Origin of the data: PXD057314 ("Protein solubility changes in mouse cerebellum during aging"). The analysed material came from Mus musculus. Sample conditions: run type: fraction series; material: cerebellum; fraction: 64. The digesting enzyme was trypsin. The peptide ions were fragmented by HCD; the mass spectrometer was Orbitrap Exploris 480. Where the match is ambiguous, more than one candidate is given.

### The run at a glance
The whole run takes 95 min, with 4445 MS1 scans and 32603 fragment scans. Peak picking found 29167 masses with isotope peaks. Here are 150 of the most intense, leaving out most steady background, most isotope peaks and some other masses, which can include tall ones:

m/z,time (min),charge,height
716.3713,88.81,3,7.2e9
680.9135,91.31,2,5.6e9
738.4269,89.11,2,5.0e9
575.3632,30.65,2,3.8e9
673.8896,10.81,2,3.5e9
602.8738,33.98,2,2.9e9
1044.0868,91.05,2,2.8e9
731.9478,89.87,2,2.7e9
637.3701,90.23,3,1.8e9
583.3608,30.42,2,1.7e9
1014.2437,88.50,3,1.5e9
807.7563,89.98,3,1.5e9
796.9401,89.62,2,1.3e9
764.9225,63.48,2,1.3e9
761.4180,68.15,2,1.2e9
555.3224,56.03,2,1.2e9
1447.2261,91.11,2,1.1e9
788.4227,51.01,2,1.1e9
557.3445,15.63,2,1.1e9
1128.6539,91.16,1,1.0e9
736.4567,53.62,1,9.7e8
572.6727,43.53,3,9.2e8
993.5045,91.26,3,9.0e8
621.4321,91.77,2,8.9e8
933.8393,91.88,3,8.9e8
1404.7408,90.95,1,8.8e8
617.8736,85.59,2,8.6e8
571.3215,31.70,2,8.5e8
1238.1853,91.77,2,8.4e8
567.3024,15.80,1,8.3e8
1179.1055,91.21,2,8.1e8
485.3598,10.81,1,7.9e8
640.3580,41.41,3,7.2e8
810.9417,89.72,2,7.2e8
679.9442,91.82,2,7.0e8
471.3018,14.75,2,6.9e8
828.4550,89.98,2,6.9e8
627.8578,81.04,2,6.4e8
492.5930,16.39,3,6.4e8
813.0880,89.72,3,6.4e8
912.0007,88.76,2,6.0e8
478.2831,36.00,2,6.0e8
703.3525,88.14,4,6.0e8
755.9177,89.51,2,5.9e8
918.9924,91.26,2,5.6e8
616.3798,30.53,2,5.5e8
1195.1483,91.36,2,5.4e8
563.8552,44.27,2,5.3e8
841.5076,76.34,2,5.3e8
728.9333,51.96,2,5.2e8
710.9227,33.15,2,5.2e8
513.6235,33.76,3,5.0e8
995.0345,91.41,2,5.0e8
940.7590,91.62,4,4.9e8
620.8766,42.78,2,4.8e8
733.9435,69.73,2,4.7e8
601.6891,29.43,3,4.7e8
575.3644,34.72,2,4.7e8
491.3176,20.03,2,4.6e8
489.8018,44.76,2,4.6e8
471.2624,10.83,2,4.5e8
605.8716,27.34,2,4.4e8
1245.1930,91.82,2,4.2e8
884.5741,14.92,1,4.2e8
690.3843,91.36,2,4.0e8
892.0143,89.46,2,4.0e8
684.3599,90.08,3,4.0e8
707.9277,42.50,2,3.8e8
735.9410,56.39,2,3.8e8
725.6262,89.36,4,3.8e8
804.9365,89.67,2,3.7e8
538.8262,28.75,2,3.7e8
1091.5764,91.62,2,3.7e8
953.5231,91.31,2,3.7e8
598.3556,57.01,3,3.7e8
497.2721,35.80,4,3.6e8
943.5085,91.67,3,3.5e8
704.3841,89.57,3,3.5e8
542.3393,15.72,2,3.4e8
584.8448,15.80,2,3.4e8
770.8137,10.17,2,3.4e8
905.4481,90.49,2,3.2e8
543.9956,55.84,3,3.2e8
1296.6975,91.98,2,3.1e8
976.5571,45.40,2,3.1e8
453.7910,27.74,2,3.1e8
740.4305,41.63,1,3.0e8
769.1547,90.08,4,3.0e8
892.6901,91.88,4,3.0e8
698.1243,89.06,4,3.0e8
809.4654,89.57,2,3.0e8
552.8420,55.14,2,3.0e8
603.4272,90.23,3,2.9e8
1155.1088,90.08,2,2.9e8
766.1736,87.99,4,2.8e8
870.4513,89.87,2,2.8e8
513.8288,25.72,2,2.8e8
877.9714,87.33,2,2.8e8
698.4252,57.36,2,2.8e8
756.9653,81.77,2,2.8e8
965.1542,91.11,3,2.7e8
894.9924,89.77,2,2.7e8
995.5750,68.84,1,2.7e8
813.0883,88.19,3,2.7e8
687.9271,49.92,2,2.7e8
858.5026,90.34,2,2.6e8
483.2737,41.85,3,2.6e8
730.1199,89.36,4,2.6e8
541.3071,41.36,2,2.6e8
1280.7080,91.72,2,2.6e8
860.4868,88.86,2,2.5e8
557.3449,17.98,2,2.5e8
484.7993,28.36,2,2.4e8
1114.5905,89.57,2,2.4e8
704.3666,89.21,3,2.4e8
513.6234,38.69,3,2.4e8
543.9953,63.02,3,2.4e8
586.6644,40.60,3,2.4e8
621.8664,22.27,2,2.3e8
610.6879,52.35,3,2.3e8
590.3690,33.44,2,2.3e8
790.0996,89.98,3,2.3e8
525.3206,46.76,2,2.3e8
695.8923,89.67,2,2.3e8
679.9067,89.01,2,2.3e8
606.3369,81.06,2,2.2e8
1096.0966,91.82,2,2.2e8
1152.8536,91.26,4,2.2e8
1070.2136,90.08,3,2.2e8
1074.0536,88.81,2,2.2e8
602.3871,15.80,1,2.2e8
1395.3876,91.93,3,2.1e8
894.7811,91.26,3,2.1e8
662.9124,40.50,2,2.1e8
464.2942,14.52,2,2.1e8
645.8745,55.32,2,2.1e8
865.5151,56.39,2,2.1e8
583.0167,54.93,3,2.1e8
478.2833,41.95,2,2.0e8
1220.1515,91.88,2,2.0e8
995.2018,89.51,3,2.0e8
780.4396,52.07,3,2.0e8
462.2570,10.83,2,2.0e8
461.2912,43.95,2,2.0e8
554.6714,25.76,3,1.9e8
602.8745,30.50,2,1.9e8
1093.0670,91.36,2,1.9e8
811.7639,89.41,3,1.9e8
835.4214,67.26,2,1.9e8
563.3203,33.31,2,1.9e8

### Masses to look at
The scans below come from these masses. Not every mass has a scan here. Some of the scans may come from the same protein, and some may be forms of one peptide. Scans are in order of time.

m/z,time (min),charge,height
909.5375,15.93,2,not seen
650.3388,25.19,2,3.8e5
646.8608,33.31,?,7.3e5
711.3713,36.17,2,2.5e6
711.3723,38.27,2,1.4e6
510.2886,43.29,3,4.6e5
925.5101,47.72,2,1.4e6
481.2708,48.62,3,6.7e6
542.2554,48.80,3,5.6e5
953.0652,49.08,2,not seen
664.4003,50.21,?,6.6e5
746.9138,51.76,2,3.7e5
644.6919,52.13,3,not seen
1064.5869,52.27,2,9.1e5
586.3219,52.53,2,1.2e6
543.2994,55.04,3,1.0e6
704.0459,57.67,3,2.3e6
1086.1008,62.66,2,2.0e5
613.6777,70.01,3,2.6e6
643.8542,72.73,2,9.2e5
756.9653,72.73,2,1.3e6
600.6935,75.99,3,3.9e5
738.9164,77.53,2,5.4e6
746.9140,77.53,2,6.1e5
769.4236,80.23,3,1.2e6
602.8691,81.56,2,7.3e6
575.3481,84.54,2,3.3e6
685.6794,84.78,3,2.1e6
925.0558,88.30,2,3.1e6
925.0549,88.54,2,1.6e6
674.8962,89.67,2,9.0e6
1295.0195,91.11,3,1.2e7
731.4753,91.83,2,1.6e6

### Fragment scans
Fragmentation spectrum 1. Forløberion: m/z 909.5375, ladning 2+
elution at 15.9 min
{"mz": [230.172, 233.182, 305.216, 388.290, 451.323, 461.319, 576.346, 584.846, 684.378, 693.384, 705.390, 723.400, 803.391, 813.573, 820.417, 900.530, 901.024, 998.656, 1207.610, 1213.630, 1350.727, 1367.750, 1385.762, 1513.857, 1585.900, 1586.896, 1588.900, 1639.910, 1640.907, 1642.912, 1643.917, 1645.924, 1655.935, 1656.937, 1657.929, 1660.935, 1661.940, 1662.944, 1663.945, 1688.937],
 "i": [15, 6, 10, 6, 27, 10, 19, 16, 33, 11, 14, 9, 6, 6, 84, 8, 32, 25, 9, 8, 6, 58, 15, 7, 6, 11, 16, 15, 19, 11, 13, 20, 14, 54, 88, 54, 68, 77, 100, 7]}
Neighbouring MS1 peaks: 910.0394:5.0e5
Candidate: (+304.21)-RDEDK(+304.21)DK(+304.21) [secure, 98%]
Peaks accounted for:
305.216,whole tag
451.323,y1
461.319,b1
576.346,b2
684.378,b6(2+)
705.390,b3
803.391,b4-NH3
820.417,b4
900.530,p-H2O(2+)
901.024,p-NH3(2+)
998.656,y3
1350.727,b6-NH3
1367.750,b6

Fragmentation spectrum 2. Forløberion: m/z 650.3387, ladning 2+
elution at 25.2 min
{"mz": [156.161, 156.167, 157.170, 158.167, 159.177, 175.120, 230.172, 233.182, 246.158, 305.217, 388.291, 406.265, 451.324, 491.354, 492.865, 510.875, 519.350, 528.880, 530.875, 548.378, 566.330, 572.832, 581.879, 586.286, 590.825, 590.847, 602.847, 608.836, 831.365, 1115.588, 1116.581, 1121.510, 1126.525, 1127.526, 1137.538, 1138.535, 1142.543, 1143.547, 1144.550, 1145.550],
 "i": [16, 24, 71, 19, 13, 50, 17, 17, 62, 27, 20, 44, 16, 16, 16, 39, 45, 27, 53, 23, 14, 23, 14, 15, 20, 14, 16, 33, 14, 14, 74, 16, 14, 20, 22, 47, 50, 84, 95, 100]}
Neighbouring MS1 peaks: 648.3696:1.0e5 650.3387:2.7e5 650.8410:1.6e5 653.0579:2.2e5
Candidate: (+304.21)-FNTGNSEAR [probable, 90%]
Peaks accounted for:
175.120,y1
246.158,y2
305.217,whole tag
566.330,b2
831.365,y8-NH3

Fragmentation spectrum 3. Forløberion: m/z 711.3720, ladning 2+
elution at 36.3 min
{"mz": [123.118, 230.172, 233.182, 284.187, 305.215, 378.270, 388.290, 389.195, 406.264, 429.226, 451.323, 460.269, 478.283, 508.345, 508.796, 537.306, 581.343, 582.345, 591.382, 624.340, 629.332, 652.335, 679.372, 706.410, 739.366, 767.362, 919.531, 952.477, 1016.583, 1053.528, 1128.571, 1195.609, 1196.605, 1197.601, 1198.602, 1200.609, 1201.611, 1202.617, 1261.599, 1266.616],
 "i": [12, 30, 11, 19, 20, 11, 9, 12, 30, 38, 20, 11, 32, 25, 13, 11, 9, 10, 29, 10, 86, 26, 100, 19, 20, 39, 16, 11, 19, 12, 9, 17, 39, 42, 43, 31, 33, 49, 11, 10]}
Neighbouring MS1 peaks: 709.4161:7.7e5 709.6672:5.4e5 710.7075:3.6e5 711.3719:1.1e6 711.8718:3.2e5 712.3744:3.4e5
Candidate: (+304.21)-TMDDM(+15.99)GK(+304.21) [secure, 99%]
Peaks accounted for:
305.215,whole tag
378.270,a1
406.264,b1
451.323,y1
508.345,y2
537.306,b2
591.382,y3-CH4SO
624.340,a3
652.335,b3
679.372,p-CH4SO(2+)
706.410,y4-CH4SO
739.366,a4
767.362,b4
952.477,y6-CH4SO

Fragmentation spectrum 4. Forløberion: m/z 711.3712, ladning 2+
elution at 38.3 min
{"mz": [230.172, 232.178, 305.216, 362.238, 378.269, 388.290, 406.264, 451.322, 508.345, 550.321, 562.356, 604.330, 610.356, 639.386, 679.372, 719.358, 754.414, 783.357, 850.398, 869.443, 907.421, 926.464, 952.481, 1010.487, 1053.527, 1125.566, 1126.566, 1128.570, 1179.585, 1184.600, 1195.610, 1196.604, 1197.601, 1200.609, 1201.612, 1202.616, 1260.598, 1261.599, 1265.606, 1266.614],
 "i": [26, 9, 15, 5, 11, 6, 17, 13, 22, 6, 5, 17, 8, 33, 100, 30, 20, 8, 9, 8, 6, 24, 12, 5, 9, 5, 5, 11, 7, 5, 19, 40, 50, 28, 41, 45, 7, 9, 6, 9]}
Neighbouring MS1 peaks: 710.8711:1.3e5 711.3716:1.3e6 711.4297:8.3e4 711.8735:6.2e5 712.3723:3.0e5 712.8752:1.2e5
The same precursor as scan 3, but 2 min later. A modification may sit on another residue here, which would move the fragments between the two sites. Shared peaks include scan 3's b1, y1 and y2.
Candidate: (+304.21)-TM(+15.99)DDMGK(+304.21) [secure, 99%]
Peaks accounted for:
305.216,whole tag
378.269,a1
406.264,b1
451.322,y1
508.345,y2
604.330,b3-CH4SO
639.386,y3
679.372,p-CH4SO(2+)
719.358,b4-CH4SO
754.414,y4
783.357,b4
850.398,b5-CH4SO
869.443,y5
907.421,b6-CH4SO
952.481,y6-CH4SO

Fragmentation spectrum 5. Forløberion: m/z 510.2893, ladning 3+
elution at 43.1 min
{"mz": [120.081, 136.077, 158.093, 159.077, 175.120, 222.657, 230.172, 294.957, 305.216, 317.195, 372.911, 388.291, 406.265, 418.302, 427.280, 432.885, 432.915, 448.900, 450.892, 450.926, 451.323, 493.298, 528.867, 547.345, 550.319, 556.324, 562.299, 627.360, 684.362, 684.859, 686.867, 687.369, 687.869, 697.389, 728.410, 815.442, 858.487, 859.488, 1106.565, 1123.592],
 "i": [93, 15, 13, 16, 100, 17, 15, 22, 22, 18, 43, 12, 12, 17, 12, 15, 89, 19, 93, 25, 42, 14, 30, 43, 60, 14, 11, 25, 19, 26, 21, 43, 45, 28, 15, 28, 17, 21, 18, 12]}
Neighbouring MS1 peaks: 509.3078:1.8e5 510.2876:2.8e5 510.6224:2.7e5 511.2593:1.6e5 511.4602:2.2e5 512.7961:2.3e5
Candidate: (+304.21)-TSGFSTAEIRR [secure, 99%]
Peaks accounted for:
120.081,imm F
158.093,y1-NH3
175.120,y1
222.657,y3(2+)
305.216,whole tag
406.265,b1
427.280,y3-NH3
493.298,b2
550.319,b3
556.324,y4-NH3
562.299,y10(2+)
627.360,y5-NH3
697.389,b4
728.410,y6-NH3
815.442,y7-NH3
1106.565,y10-NH3
1123.592,y10

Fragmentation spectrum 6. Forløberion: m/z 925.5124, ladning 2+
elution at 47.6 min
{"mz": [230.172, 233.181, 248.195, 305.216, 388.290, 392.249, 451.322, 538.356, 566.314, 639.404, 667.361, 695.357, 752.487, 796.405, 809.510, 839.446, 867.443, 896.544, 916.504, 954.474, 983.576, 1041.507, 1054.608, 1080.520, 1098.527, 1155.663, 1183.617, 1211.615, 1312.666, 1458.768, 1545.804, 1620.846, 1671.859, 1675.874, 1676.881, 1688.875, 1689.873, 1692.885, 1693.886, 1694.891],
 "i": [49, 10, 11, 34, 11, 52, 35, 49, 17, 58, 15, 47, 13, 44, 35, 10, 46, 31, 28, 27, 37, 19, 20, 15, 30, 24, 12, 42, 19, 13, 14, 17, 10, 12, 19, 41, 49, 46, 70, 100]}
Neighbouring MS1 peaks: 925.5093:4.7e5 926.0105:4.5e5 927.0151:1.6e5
Candidate: (+304.21)-SSSETASSGLTSK(+304.21) [secure, 99%]
Peaks accounted for:
305.216,whole tag
392.249,b1
451.322,y1
538.356,y2
566.314,b3
639.404,y3
667.361,a4
695.357,b4
752.487,y4
796.405,b5
809.510,y5
839.446,a6
867.443,b6
896.544,y6
916.504,p-H2O(2+)
954.474,b7
983.576,y7
1041.507,b8
1054.608,y8
1080.520,b9-H2O
1098.527,b9
1155.663,y9
1183.617,a10
1211.615,b10
1312.666,b11
1458.768,y12

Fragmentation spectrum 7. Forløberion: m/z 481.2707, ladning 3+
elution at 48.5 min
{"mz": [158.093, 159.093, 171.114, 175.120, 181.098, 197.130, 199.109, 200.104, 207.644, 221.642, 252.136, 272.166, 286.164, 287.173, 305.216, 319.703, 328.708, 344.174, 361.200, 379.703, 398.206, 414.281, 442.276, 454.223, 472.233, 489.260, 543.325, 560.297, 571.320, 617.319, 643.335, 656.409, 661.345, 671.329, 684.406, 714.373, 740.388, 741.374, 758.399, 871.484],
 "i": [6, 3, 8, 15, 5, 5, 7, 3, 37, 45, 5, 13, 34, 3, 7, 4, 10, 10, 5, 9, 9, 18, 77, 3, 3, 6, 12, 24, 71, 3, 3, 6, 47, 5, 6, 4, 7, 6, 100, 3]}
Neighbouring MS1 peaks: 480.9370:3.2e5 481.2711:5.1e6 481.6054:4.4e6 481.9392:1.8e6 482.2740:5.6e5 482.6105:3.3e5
Candidate: (+304.21)-HEIPTAQWR [secure, 99%]
Peaks accounted for:
158.093,y1-NH3
159.093,imm W
171.114,int(PT-CO)
175.120,y1
181.098,int(PT-H2O)
199.109,int(PT)
200.104,int(AQ)
221.642,b1(2+)
286.164,b2(2+)
305.216,whole tag
344.174,y2-NH3
361.200,y2
379.703,y6(2+)
398.206,int(PTAQ)
414.281,a1
442.276,b1
472.233,y3-NH3
489.260,y3
543.325,a2
560.297,y4
571.320,b2
643.335,y5-H2O
656.409,a3
661.345,y5
684.406,b3
740.388,y6-H2O
741.374,y6-NH3
758.399,y6
871.484,y7

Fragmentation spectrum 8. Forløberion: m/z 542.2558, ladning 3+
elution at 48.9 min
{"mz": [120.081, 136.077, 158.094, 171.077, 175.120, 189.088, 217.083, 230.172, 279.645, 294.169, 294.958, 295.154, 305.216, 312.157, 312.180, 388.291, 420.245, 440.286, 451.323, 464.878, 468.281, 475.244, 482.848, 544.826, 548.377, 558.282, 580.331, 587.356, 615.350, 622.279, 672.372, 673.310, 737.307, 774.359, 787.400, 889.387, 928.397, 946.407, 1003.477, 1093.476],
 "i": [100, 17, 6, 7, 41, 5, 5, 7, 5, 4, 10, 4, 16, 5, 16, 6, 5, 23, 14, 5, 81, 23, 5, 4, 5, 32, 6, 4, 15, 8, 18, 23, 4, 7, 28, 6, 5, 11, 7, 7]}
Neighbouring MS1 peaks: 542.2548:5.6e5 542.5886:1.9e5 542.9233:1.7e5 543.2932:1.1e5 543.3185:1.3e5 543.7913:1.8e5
Candidate: (+304.21)-YFGDTDM(+15.99)YHR [secure, 99%]
Peaks accounted for:
120.081,imm F
136.077,imm Y
158.094,y1-NH3
175.120,y1
189.088,int(DT-CO)
217.083,int(DT)
294.169,y2-H2O
295.154,y2-NH3
305.216,whole tag
312.180,y2
440.286,a1
468.281,b1
475.244,y3
558.282,y4-CH4SO
587.356,a2
615.350,b2
622.279,y4
672.372,b3
673.310,y5-CH4SO
737.307,y5
774.359,y6-CH4SO
787.400,b4
889.387,y7-CH4SO
946.407,y8-CH4SO
1003.477,b6
1093.476,y9-CH4SO

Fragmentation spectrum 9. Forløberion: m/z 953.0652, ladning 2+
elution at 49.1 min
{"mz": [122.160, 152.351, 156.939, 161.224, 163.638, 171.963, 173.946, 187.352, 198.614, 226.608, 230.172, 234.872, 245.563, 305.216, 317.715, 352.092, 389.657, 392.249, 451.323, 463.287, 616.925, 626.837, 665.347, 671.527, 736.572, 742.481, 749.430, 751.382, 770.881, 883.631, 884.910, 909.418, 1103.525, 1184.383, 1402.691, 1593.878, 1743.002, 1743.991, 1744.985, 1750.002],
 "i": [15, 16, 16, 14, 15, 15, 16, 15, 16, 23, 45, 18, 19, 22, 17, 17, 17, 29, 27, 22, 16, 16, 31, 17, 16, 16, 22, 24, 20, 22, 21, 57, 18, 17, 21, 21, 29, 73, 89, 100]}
Candidate: (+304.21)-SASDEDLK(+304.21)K(+304.21) [secure, 99%]
Peaks accounted for:
305.216,whole tag
392.249,b1
451.323,y1
463.287,b2
665.347,b4
883.631,y2
909.418,b6

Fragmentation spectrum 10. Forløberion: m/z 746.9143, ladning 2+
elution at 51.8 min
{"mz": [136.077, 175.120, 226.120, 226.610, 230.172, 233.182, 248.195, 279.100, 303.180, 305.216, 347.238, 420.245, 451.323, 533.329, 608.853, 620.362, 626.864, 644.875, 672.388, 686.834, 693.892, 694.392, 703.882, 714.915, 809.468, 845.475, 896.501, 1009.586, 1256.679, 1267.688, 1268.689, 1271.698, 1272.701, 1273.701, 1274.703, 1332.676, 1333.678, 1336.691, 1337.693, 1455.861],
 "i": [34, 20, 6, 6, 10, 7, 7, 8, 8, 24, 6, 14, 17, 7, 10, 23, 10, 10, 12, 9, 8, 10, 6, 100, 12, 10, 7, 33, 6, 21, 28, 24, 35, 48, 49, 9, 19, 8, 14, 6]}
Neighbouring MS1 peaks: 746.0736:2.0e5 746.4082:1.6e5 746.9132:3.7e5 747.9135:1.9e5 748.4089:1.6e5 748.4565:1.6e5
Candidate: (+304.21)-DLSPQQM(+15.99)VVR [probable, 90%]
Peaks accounted for:
175.120,y1
305.216,whole tag
420.245,b1
533.329,b2
620.362,b3
714.915,p-CH4SO(2+)
809.468,y7-CH4SO
845.475,b5
896.501,y8-CH4SO
1009.586,y9-CH4SO

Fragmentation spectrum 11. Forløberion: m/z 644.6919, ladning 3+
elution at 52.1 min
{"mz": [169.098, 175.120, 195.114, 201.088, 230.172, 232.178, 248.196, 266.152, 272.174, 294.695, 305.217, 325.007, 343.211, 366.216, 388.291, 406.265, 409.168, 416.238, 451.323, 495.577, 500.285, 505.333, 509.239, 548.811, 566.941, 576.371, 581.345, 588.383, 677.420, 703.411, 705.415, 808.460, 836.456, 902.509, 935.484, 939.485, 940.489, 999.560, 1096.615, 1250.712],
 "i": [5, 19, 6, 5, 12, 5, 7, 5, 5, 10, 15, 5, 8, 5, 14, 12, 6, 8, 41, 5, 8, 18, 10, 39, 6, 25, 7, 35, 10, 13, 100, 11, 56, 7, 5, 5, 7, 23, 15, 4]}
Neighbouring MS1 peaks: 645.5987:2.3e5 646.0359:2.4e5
Candidate: (+304.21)-TVAEMPPAQDHK(+304.21) [secure, 99%]
Peaks accounted for:
169.098,int(PA)
195.114,int(PP)
201.088,int(AE)
266.152,int(PPA)
294.695,y2(2+)
305.217,whole tag
406.265,b1
416.238,y4(2+)
451.323,y1
500.285,y6(2+)
505.333,b2
509.239,int(PPAQD)
548.811,y7(2+)
576.371,b3
588.383,y2
677.420,a4
703.411,y3
705.415,b4
808.460,a5
836.456,b5
902.509,y5
999.560,y6
1096.615,y7

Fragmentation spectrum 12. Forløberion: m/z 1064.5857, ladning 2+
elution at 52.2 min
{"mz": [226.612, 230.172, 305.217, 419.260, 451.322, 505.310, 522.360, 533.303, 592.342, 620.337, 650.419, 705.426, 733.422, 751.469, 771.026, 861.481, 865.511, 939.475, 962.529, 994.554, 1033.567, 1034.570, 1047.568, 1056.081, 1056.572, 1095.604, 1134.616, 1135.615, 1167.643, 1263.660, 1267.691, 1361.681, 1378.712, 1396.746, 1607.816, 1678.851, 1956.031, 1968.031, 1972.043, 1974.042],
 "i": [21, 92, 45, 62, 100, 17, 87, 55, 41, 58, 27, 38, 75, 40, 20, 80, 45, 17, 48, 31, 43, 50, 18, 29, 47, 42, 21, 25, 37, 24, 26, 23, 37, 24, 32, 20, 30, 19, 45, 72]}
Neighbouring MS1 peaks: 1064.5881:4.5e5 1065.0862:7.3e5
Candidate: (+304.21)-NNSLQTATENTQAK(+304.21) [secure, 99%]
Peaks accounted for:
305.217,whole tag
419.260,b1
451.322,y1
505.310,a2
522.360,y2
533.303,b2
592.342,a3
620.337,b3
650.419,y3
705.426,a4
733.422,b4
751.469,y4
861.481,b5
865.511,y5
962.529,b6
994.554,y6
1033.567,b7
1034.570,b7+i
1056.081,p-NH3(2+)
1095.604,y7
1134.616,b8
1135.615,b8+i
1263.660,b9
1267.691,y9
1378.712,y10-NH3

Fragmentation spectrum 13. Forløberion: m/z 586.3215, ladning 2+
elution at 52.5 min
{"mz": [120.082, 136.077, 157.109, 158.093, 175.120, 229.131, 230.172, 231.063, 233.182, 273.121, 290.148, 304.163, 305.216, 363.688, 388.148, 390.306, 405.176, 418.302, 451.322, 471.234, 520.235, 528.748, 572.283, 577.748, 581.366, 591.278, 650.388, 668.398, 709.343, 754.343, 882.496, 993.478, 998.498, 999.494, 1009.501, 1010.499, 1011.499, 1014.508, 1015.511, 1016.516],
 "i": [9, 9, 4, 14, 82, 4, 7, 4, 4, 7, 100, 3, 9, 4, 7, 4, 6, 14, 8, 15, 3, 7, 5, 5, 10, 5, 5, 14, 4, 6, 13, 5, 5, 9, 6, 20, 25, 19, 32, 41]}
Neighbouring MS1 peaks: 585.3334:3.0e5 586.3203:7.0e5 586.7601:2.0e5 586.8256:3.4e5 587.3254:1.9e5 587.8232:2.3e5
Candidate: (+304.21)-LYSVDDR [secure, 99%]
Peaks accounted for:
136.077,imm Y
157.109,y1-H2O
158.093,y1-NH3
175.120,y1
231.063,int(DD)
273.121,y2-NH3
290.148,y2
305.216,whole tag
388.148,y3-NH3
390.306,a1
405.176,y3
418.302,b1
581.366,b2
591.278,y5
650.388,b3-H2O
668.398,b3
754.343,y6
882.496,b5

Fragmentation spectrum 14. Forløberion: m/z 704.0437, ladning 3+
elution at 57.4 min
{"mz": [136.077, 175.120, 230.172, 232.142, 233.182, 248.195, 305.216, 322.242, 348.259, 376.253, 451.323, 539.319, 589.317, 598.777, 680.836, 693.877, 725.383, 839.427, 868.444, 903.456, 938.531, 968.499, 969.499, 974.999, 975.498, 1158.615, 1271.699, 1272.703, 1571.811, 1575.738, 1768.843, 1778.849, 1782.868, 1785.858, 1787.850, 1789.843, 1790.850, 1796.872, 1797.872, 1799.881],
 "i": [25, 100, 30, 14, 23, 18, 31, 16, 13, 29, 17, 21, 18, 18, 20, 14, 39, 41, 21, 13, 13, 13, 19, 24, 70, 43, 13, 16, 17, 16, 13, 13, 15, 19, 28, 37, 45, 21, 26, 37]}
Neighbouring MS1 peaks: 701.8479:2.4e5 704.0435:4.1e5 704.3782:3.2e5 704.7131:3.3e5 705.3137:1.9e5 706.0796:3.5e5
Candidate: (+304.21)-AYGENIGYSEK(+304.21)DR [secure, 99%]
Peaks accounted for:
136.077,imm Y
175.120,y1
305.216,whole tag
348.259,a1
376.253,b1
539.319,b2
725.383,b4
839.427,b5
938.531,y5
968.499,b12(2+)
1158.615,y7
1271.699,y8
1272.703,y8+i
1571.811,y11

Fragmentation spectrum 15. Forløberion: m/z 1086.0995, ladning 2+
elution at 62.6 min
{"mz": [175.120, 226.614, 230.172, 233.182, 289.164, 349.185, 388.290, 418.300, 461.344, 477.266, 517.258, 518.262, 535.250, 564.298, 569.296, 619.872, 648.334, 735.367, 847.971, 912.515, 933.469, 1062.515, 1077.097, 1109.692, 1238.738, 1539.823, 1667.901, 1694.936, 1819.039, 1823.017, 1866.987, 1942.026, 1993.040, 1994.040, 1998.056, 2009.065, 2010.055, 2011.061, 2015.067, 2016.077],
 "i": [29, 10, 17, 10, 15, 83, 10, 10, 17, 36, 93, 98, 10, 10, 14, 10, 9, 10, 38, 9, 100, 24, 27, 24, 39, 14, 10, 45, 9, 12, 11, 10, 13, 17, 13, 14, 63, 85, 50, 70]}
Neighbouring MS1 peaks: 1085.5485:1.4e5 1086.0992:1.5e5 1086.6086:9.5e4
Candidate: (+304.21)-GDSLK(+304.21)EPTSIADSSR [secure, 99%]
Peaks accounted for:
175.120,y1
349.185,y3
477.266,b2
535.250,y5
564.298,b3
648.334,y6
735.367,y7
847.971,y13(2+)
933.469,y9
1062.515,y10
1077.097,p-H2O(2+)
1109.692,b5
1238.738,b6
1694.936,y13
1823.017,b12

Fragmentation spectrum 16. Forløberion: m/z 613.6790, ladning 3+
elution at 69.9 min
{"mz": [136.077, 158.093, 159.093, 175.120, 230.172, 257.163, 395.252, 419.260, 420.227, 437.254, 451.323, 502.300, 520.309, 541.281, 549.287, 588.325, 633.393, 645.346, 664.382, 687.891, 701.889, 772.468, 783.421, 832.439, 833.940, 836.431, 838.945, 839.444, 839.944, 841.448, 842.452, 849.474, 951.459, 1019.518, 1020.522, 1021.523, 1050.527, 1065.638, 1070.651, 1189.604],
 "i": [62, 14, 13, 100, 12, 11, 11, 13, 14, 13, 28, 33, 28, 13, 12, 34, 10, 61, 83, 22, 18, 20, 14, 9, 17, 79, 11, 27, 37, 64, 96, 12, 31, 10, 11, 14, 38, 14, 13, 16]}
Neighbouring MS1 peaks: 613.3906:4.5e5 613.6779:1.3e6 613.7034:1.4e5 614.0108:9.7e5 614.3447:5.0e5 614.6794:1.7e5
Candidate: (+304.21)-NTLRVDGDNIYVR [secure, 99%]
Peaks accounted for:
136.077,imm Y
158.093,y1-NH3
175.120,y1
257.163,y2-NH3
395.252,b4(2+)
419.260,b1
420.227,y3-NH3
437.254,y3
502.300,b6(2+)
520.309,b2
588.325,b8(2+)
633.393,b3
645.346,b9(2+)
664.382,y5
701.889,b10(2+)
772.468,b4-NH3
783.421,b11(2+)
836.431,y7
951.459,y8
1050.527,y9
1189.604,y10-NH3

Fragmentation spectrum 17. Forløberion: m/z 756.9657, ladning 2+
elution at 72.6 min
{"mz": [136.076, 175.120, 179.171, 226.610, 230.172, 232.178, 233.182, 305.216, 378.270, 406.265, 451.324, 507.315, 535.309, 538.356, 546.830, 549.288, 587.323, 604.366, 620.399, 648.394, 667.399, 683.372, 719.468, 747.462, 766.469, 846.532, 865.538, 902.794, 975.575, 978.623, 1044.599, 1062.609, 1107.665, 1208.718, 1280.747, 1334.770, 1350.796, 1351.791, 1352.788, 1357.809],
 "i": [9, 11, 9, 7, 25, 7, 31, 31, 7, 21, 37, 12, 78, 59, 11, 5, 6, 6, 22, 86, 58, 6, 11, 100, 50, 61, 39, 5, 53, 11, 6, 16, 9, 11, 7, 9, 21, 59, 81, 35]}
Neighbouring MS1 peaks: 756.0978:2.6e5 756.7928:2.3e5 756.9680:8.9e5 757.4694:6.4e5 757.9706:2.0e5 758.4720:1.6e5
Candidate: (+304.21)-TEIVVESK(+304.21) [secure, 99%]
Peaks accounted for:
305.216,whole tag
378.270,a1
406.265,b1
451.324,y1
507.315,a2
535.309,b2
538.356,y2
620.399,a3
648.394,b3
667.399,y3
719.468,a4
747.462,b4
766.469,y4
846.532,b5
865.538,y5
975.575,b6
978.623,y6
1044.599,b7-H2O
1062.609,b7
1107.665,y7

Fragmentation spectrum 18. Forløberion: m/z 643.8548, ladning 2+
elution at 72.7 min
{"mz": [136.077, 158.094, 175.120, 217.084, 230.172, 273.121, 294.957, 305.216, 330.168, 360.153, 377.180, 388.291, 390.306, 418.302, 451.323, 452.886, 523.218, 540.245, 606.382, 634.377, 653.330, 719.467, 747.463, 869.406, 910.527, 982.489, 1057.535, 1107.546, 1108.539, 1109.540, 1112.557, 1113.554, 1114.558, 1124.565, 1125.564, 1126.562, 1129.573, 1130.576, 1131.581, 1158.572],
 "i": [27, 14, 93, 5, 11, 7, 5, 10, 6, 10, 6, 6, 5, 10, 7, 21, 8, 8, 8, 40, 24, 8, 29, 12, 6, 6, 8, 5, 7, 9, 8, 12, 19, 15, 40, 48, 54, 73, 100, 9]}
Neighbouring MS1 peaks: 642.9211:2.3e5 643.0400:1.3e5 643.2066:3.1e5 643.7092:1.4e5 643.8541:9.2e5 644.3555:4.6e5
Candidate: (+304.21)-LSEIYSDR [secure, 99%]
Peaks accounted for:
136.077,imm Y
158.094,y1-NH3
175.120,y1
273.121,y2-NH3
305.216,whole tag
330.168,int(SEI)
360.153,y3-NH3
377.180,y3
390.306,a1
418.302,b1
523.218,y4-NH3
540.245,y4
606.382,a3
634.377,b3
653.330,y5
719.467,a4
747.463,b4
869.406,y7
910.527,b5

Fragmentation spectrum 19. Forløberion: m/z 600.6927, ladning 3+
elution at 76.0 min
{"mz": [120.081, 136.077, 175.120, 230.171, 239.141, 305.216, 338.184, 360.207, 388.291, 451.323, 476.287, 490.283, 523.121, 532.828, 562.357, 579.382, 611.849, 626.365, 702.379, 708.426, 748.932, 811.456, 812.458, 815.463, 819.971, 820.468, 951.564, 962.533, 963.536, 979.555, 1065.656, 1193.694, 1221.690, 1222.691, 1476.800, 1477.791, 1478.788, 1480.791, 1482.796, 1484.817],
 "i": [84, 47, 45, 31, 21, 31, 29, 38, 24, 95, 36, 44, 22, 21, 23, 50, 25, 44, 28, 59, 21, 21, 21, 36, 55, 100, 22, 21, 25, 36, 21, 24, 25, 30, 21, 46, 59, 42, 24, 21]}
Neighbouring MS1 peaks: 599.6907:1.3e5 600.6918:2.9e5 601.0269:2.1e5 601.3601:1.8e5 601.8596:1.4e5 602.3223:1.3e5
Candidate: (+304.21)-REELFIEQK(+304.21) [secure, 99%]
Peaks accounted for:
120.081,imm F
305.216,whole tag
360.207,b3(2+)
451.323,y1
490.283,b5(2+)
532.828,y6-NH3(2+)
579.382,y2
702.379,b3-NH3
708.426,y3
815.463,b4-NH3
951.564,a5
962.533,b5-NH3
963.536,b5-NH3+i
979.555,b5
1193.694,a7
1221.690,b7
1222.691,b7+i

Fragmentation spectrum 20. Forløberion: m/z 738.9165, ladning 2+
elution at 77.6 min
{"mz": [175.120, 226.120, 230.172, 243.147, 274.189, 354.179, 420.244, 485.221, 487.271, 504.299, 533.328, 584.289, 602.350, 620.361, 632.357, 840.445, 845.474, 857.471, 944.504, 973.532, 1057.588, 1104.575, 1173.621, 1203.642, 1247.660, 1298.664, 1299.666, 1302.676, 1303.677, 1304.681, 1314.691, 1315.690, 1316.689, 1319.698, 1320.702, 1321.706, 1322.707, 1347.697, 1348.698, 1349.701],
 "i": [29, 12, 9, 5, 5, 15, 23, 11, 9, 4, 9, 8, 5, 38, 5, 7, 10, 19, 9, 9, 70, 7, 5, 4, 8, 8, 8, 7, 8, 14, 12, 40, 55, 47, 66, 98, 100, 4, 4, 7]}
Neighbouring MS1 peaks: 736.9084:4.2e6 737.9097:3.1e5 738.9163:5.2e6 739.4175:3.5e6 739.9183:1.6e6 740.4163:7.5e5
Compared with scan 10, the neutral mass is about 16.00 Da lighter. The peaks in common include scan 10's b1, b2, b3, b5 and y1.
Candidate: (+304.21)-DLSPQQMVVR [secure, 99%]
Peaks accounted for:
175.120,y1
274.189,y2
354.179,int(PQQ)
420.244,b1
485.221,int(PQQM)
487.271,y4-NH3
504.299,y4
533.328,b2
584.289,int(PQQMV)
602.350,b3-H2O
620.361,b3
632.357,y5
840.445,y7-NH3
845.474,b5
857.471,y7
944.504,y8
973.532,b6
1057.588,y9
1104.575,b7
1203.642,b8

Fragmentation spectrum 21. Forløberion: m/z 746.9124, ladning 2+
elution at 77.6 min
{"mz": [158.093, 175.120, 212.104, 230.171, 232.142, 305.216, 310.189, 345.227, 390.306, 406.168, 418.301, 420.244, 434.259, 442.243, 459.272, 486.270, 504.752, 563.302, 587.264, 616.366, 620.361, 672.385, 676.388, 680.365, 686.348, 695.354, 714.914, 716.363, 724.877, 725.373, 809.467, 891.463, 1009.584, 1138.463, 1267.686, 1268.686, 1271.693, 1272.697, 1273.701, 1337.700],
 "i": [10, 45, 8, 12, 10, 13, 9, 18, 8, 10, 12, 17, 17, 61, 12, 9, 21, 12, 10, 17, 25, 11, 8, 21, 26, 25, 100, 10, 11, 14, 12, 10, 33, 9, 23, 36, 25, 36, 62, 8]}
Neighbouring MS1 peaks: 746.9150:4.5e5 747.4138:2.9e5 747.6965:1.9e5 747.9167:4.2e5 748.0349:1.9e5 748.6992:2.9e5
The same precursor as scan 10, but 26 min later. Shared peaks include scan 10's b1, b3 and y1.
Candidate: (+304.21)-DLSPQQM(+15.99)VVR [probable, 90%]
Peaks accounted for:
158.093,y1-NH3
175.120,y1
305.216,whole tag
420.244,b1
620.361,b3
714.914,p-CH4SO(2+)
809.467,y7-CH4SO
1009.584,y9-CH4SO

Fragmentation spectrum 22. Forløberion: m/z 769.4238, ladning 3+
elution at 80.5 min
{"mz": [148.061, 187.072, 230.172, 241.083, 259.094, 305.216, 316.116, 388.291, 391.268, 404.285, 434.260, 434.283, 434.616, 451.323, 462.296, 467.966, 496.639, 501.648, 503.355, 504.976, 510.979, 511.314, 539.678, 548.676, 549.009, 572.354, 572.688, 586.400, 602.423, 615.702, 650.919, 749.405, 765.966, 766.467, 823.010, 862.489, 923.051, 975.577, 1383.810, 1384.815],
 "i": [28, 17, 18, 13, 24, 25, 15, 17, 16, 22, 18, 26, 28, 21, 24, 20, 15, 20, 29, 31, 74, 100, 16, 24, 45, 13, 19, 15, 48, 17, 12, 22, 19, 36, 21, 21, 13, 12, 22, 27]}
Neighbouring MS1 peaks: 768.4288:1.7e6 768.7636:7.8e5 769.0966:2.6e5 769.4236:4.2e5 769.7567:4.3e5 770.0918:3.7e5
Candidate: (+304.21)-VVVHK(+304.21)ETELAEEGEE [secure, 99%]
Peaks accounted for:
148.061,y1
259.094,y2-H2O
305.216,whole tag
316.116,y3-H2O
404.285,b1
503.355,b2
586.400,b5(2+)
602.423,b3
650.919,b6(2+)
765.966,b8(2+)

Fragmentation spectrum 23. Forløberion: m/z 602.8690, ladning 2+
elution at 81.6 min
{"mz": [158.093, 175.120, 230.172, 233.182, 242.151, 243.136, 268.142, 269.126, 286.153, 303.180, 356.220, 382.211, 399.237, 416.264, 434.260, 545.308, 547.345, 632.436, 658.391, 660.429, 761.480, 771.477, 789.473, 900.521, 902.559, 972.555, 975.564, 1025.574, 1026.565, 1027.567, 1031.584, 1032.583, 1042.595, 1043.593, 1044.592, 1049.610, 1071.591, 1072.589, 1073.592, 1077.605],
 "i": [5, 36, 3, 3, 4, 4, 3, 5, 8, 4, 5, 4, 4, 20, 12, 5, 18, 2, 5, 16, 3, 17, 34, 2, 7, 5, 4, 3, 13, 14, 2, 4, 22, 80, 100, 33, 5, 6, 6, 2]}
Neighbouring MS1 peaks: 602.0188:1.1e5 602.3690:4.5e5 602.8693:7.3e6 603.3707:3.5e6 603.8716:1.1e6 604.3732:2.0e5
Candidate: (+304.21)-ELLELQR [secure, 99%]
Peaks accounted for:
158.093,y1-NH3
175.120,y1
286.153,y2-NH3
303.180,y2
356.220,int(LLE)
399.237,y3-NH3
416.264,y3
434.260,b1
545.308,y4
547.345,b2
632.436,a3
658.391,y5
660.429,b3
761.480,a4
771.477,y6
789.473,b4
902.559,b5

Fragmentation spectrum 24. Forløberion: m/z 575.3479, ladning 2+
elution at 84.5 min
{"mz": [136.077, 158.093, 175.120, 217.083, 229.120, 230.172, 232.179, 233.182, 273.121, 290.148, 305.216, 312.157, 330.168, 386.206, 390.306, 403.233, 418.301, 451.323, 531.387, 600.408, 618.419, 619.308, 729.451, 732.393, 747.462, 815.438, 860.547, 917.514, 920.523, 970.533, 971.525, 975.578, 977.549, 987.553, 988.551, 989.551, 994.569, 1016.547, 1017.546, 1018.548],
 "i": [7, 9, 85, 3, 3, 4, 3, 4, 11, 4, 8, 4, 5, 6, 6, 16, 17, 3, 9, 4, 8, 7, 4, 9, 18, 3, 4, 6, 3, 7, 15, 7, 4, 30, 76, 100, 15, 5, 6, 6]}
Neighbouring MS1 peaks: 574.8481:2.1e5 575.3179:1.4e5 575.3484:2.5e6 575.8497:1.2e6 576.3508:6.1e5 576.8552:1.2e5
Candidate: (+304.21)-IISELDR [secure, 99%]
Peaks accounted for:
158.093,y1-NH3
175.120,y1
217.083,int(SE)
229.120,int(LD)
273.121,y2-NH3
290.148,y2
305.216,whole tag
312.157,int(ISE-H2O)
330.168,int(ISE)
386.206,y3-NH3
390.306,a1
403.233,y3
418.301,b1
531.387,b2
600.408,b3-H2O
618.419,b3
619.308,y5
729.451,b4-H2O
732.393,y6
747.462,b4
860.547,b5
975.578,b6

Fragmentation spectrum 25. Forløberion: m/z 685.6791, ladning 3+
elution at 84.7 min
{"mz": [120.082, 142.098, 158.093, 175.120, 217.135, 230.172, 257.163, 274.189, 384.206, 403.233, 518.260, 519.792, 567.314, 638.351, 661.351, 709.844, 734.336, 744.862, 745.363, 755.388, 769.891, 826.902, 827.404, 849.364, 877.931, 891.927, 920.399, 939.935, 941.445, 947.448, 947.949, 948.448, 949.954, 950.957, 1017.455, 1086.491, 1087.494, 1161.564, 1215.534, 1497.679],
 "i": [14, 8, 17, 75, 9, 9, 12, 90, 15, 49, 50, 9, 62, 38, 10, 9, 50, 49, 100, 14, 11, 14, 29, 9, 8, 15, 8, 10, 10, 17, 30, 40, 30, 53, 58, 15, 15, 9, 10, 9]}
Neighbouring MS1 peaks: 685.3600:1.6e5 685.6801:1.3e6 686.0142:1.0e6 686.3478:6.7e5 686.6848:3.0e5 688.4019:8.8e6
Candidate: (+304.21)-FDAPFRPADTDDEVR [secure, 99%]
Peaks accounted for:
120.082,imm F
158.093,y1-NH3
175.120,y1
257.163,y2-NH3
274.189,y2
403.233,y3
518.260,y4
519.792,b6(2+)
567.314,b2
638.351,b3
661.351,b9(2+)
734.336,y6
744.862,y13(2+)
826.902,b12(2+)
849.364,y7
920.399,y8
1017.455,y9

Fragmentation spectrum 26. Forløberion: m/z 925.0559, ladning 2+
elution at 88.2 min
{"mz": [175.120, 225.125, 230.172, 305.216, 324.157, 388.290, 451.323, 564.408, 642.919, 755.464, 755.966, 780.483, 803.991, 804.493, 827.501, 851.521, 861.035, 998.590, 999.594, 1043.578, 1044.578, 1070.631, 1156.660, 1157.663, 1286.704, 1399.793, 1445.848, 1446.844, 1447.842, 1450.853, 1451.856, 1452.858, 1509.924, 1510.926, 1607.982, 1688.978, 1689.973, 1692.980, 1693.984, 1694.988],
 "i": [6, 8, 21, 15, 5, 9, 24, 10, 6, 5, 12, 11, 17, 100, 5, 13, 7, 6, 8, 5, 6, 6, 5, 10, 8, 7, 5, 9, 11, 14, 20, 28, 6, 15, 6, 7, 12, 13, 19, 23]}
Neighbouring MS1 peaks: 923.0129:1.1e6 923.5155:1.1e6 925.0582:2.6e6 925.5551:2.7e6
Candidate: (+42.01)-SLPPEK(+304.21)ASELK(+304.21) [secure, 99%]
Peaks accounted for:
225.125,b2-H2O
305.216,whole tag
324.157,int(PPE)
451.323,y1
564.408,y2
755.464,y8(2+)
780.483,y4
803.991,y9(2+)
827.501,int(PPEK(+304.21)A)
851.521,y5
998.590,b6
1156.660,b8
1509.924,y8

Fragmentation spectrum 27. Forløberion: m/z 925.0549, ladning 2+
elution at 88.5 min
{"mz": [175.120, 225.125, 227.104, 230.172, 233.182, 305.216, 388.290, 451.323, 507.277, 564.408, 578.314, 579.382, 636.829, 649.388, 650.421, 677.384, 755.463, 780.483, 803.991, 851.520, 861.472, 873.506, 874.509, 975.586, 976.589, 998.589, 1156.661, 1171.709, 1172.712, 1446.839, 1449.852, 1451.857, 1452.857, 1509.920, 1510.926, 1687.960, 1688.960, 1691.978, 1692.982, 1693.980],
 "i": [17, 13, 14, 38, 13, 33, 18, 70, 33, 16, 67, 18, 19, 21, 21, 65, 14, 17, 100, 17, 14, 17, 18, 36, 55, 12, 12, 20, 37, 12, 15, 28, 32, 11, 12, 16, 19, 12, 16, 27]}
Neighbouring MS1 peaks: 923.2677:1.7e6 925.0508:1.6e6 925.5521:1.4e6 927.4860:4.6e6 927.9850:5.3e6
Same precursor as scan 26 and at about the same time. Recurring here: that scan's b8, y1, y2, y4, y5, y8, y8(2+) and y9(2+).
Candidate: (+42.01)-SLPPEK(+304.21)ASELK(+304.21) [secure, 99%]
Peaks accounted for:
225.125,b2-H2O
305.216,whole tag
451.323,y1
564.408,y2
755.463,y8(2+)
780.483,y4
803.991,y9(2+)
851.520,y5
998.589,b6
1156.661,b8
1509.920,y8
1510.926,y8+i

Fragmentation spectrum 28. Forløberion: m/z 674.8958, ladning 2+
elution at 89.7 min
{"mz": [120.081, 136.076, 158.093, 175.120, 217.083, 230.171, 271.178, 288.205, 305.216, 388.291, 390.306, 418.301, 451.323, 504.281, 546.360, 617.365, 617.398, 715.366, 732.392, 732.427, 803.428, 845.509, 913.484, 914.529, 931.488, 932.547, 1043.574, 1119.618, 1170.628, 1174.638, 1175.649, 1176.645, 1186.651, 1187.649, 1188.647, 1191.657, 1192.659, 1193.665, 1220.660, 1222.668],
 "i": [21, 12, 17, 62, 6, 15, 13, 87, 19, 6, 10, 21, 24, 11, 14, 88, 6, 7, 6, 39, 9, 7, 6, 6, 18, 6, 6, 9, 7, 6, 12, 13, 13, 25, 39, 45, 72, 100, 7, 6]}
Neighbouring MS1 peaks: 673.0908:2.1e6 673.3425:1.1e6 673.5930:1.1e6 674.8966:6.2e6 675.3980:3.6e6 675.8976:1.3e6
Candidate: (+304.21)-LQADLSELR [secure, 99%]
Peaks accounted for:
158.093,y1-NH3
175.120,y1
217.083,int(SE)
271.178,y2-NH3
288.205,y2
305.216,whole tag
390.306,a1
418.301,b1
504.281,y4
546.360,b2
617.365,y5
617.398,b3
715.366,y6-NH3
732.392,y6
732.427,b4
803.428,y7
845.509,b5
913.484,y8-H2O
914.529,b6-H2O
931.488,y8
932.547,b6
1043.574,b7-H2O

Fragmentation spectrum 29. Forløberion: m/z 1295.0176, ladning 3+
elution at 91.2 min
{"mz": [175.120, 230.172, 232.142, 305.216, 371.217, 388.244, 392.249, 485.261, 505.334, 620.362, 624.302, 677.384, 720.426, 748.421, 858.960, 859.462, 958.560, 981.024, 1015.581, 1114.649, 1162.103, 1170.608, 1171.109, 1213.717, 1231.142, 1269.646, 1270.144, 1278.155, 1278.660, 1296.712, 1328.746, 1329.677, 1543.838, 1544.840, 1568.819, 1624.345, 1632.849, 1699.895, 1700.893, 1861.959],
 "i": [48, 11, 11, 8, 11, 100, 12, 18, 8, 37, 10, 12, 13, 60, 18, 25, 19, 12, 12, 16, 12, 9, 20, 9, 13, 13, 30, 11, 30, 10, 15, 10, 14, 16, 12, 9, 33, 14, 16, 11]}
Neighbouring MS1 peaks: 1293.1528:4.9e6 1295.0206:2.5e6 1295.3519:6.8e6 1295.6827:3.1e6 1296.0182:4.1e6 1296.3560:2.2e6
Candidate: (+304.21)-SLDGAPIGVVDQSPPGEGSVPGPGVISYTTIQDGRR [probable, 90%]
Peaks accounted for:
175.120,y1
305.216,whole tag
371.217,y3-NH3
388.244,y3
392.249,b1
485.261,y4-H2O
505.334,b2
620.362,b3
677.384,b4
720.426,a5
748.421,b5
858.960,y16(2+)
859.462,y16(2+)+i
958.560,b7
1015.581,b8
1114.649,b9
1162.103,y23-NH3(2+)
1170.608,y23(2+)
1171.109,y23(2+)+i
1213.717,b10
1269.646,y25-NH3(2+)
1270.144,y25-NH3(2+)+i
1278.155,y25(2+)
1278.660,y25(2+)+i
1328.746,b11
1543.838,b13
1544.840,y14-H2O
1699.895,y16-NH3
1700.893,y16-NH3+i

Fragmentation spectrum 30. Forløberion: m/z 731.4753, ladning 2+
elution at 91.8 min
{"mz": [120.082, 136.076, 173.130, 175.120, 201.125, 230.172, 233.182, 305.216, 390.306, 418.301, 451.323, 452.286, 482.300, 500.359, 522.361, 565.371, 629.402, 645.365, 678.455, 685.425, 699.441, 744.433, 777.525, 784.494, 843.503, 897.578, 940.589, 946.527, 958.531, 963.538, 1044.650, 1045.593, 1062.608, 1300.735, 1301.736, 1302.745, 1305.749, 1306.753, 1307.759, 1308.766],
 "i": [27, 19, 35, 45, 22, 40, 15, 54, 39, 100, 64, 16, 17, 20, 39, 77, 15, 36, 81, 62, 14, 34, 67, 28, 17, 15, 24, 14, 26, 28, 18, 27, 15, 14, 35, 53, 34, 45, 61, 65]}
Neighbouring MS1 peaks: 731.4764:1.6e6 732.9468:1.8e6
Candidate: (+304.21)-LFLVYAK(+304.21) [secure, 99%]
Peaks accounted for:
120.082,imm F
136.076,imm Y
305.216,whole tag
390.306,a1
418.301,b1
451.323,y1
522.361,y2
565.371,b2
678.455,b3
685.425,y3
777.525,b4
784.494,y4
897.578,y5
940.589,b5
1044.650,y6
Probably co-isolated: (+304.21)-IVTSEEVIIR/2 at m/z 731.95, with y1 175.120, y4 500.359, y5 629.402, y8 946.527, b6 963.538, y9 1045.593, b7 1062.608

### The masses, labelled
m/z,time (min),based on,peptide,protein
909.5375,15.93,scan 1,(+304.21)-RDEDK(+304.21)DK(+304.21),Atp1b1
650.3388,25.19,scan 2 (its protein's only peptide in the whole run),(+304.21)-FNTGNSEAR,Trmt44 (rests on one peptide)
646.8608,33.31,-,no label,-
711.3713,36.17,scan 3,(+304.21)-TMDDM(+15.99)GK(+304.21),Maoa
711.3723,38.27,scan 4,(+304.21)-TM(+15.99)DDMGK(+304.21),Maoa
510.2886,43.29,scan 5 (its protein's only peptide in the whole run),(+304.21)-TSGFSTAEIRR,Ift81 (rests on one peptide)
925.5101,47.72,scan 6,(+304.21)-SSSETASSGLTSK(+304.21),Cdkn2aip
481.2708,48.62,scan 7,(+304.21)-HEIPTAQWR,Gart
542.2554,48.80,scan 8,(+304.21)-YFGDTDM(+15.99)YHR,Dnajb12
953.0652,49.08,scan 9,(+304.21)-SASDEDLK(+304.21)K(+304.21),Dnajb12
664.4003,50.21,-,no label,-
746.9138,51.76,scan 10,(+304.21)-DLSPQQM(+15.99)VVR,Hars2
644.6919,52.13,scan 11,(+304.21)-TVAEMPPAQDHK(+304.21),Gart
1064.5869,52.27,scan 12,(+304.21)-NNSLQTATENTQAK(+304.21),Fkbp15
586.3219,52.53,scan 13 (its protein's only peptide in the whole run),(+304.21)-LYSVDDR,Cant1 (rests on one peptide)
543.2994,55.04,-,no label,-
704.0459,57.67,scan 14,(+304.21)-AYGENIGYSEK(+304.21)DR,Atp1b1
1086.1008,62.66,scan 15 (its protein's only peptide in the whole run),(+304.21)-GDSLK(+304.21)EPTSIADSSR,Zdhhc5 (rests on one peptide)
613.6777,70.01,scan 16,(+304.21)-NTLRVDGDNIYVR,Epb41l2
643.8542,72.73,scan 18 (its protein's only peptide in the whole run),(+304.21)-LSEIYSDR,Trim33 (rests on one peptide)
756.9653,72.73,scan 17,(+304.21)-TEIVVESK(+304.21),Synm
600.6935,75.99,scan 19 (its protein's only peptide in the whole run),(+304.21)-REELFIEQK(+304.21),Nol7 (rests on one peptide)
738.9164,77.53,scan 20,(+304.21)-DLSPQQMVVR,Hars2
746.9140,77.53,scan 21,(+304.21)-DLSPQQM(+15.99)VVR,Hars2
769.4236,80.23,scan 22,(+304.21)-VVVHK(+304.21)ETELAEEGEE,Epb41l2
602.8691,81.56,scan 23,(+304.21)-ELLELQR,Synm
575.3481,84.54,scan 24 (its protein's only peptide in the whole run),(+304.21)-IISELDR,Cep120 (rests on one peptide)
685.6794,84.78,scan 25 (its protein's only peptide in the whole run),(+304.21)-FDAPFRPADTDDEVR,Grm2 (rests on one peptide)
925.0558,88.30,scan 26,(+42.01)-SLPPEK(+304.21)ASELK(+304.21),Cep76
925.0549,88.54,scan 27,(+42.01)-SLPPEK(+304.21)ASELK(+304.21),Cep76
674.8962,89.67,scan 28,(+304.21)-LQADLSELR,Fkbp15
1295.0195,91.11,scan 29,(+304.21)-SLDGAPIGVVDQSPPGEGSVPGPGVISYTTIQDGRR,Epb41l2
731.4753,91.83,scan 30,(+304.21)-LFLVYAK(+304.21),Cep76

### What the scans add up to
- Scans 1 and 14: 2 peptides of Sodium/potassium-transporting ATPase subunit beta-1 (Atp1b1, P14094). These scans cover residues 218-224 and 279-291 of its 304 residues.
- Scans 7 and 11: 2 peptides of Trifunctional purine biosynthetic protein adenosine-3 (Gart, Q64737). These scans cover residues 117-125 and 208-219 of its 1010 residues.
- Scans 8 and 9: 2 peptides of DnaJ homolog subfamily B member 12 (Dnajb12, Q9QYI4). These scans cover residues 121-129 and 346-355 of its 376 residues.
- Scans 12 and 28: 2 peptides of peptidylprolyl isomerase (Fkbp15, B2RQ18). These scans cover residues 615-628 and 678-686 of its 1206 residues.
- Scans 16, 22 and 29: 3 peptides of Band 4.1-like protein 2 (Epb41l2, O70318). These scans cover residues 543-578, 596-608 and 974-988 of its 988 residues.
- Scans 17 and 23: 2 peptides of Synemin (Synm, Q70IV5). These scans cover residues 91-97 and 686-693 of its 1561 residues.
- Scans 26, 27 and 30: 2 peptides of Centrosomal protein of 76 kDa (Cep76, Q0VEJ0). These scans cover residues 2-12 and 282-288 of its 659 residues.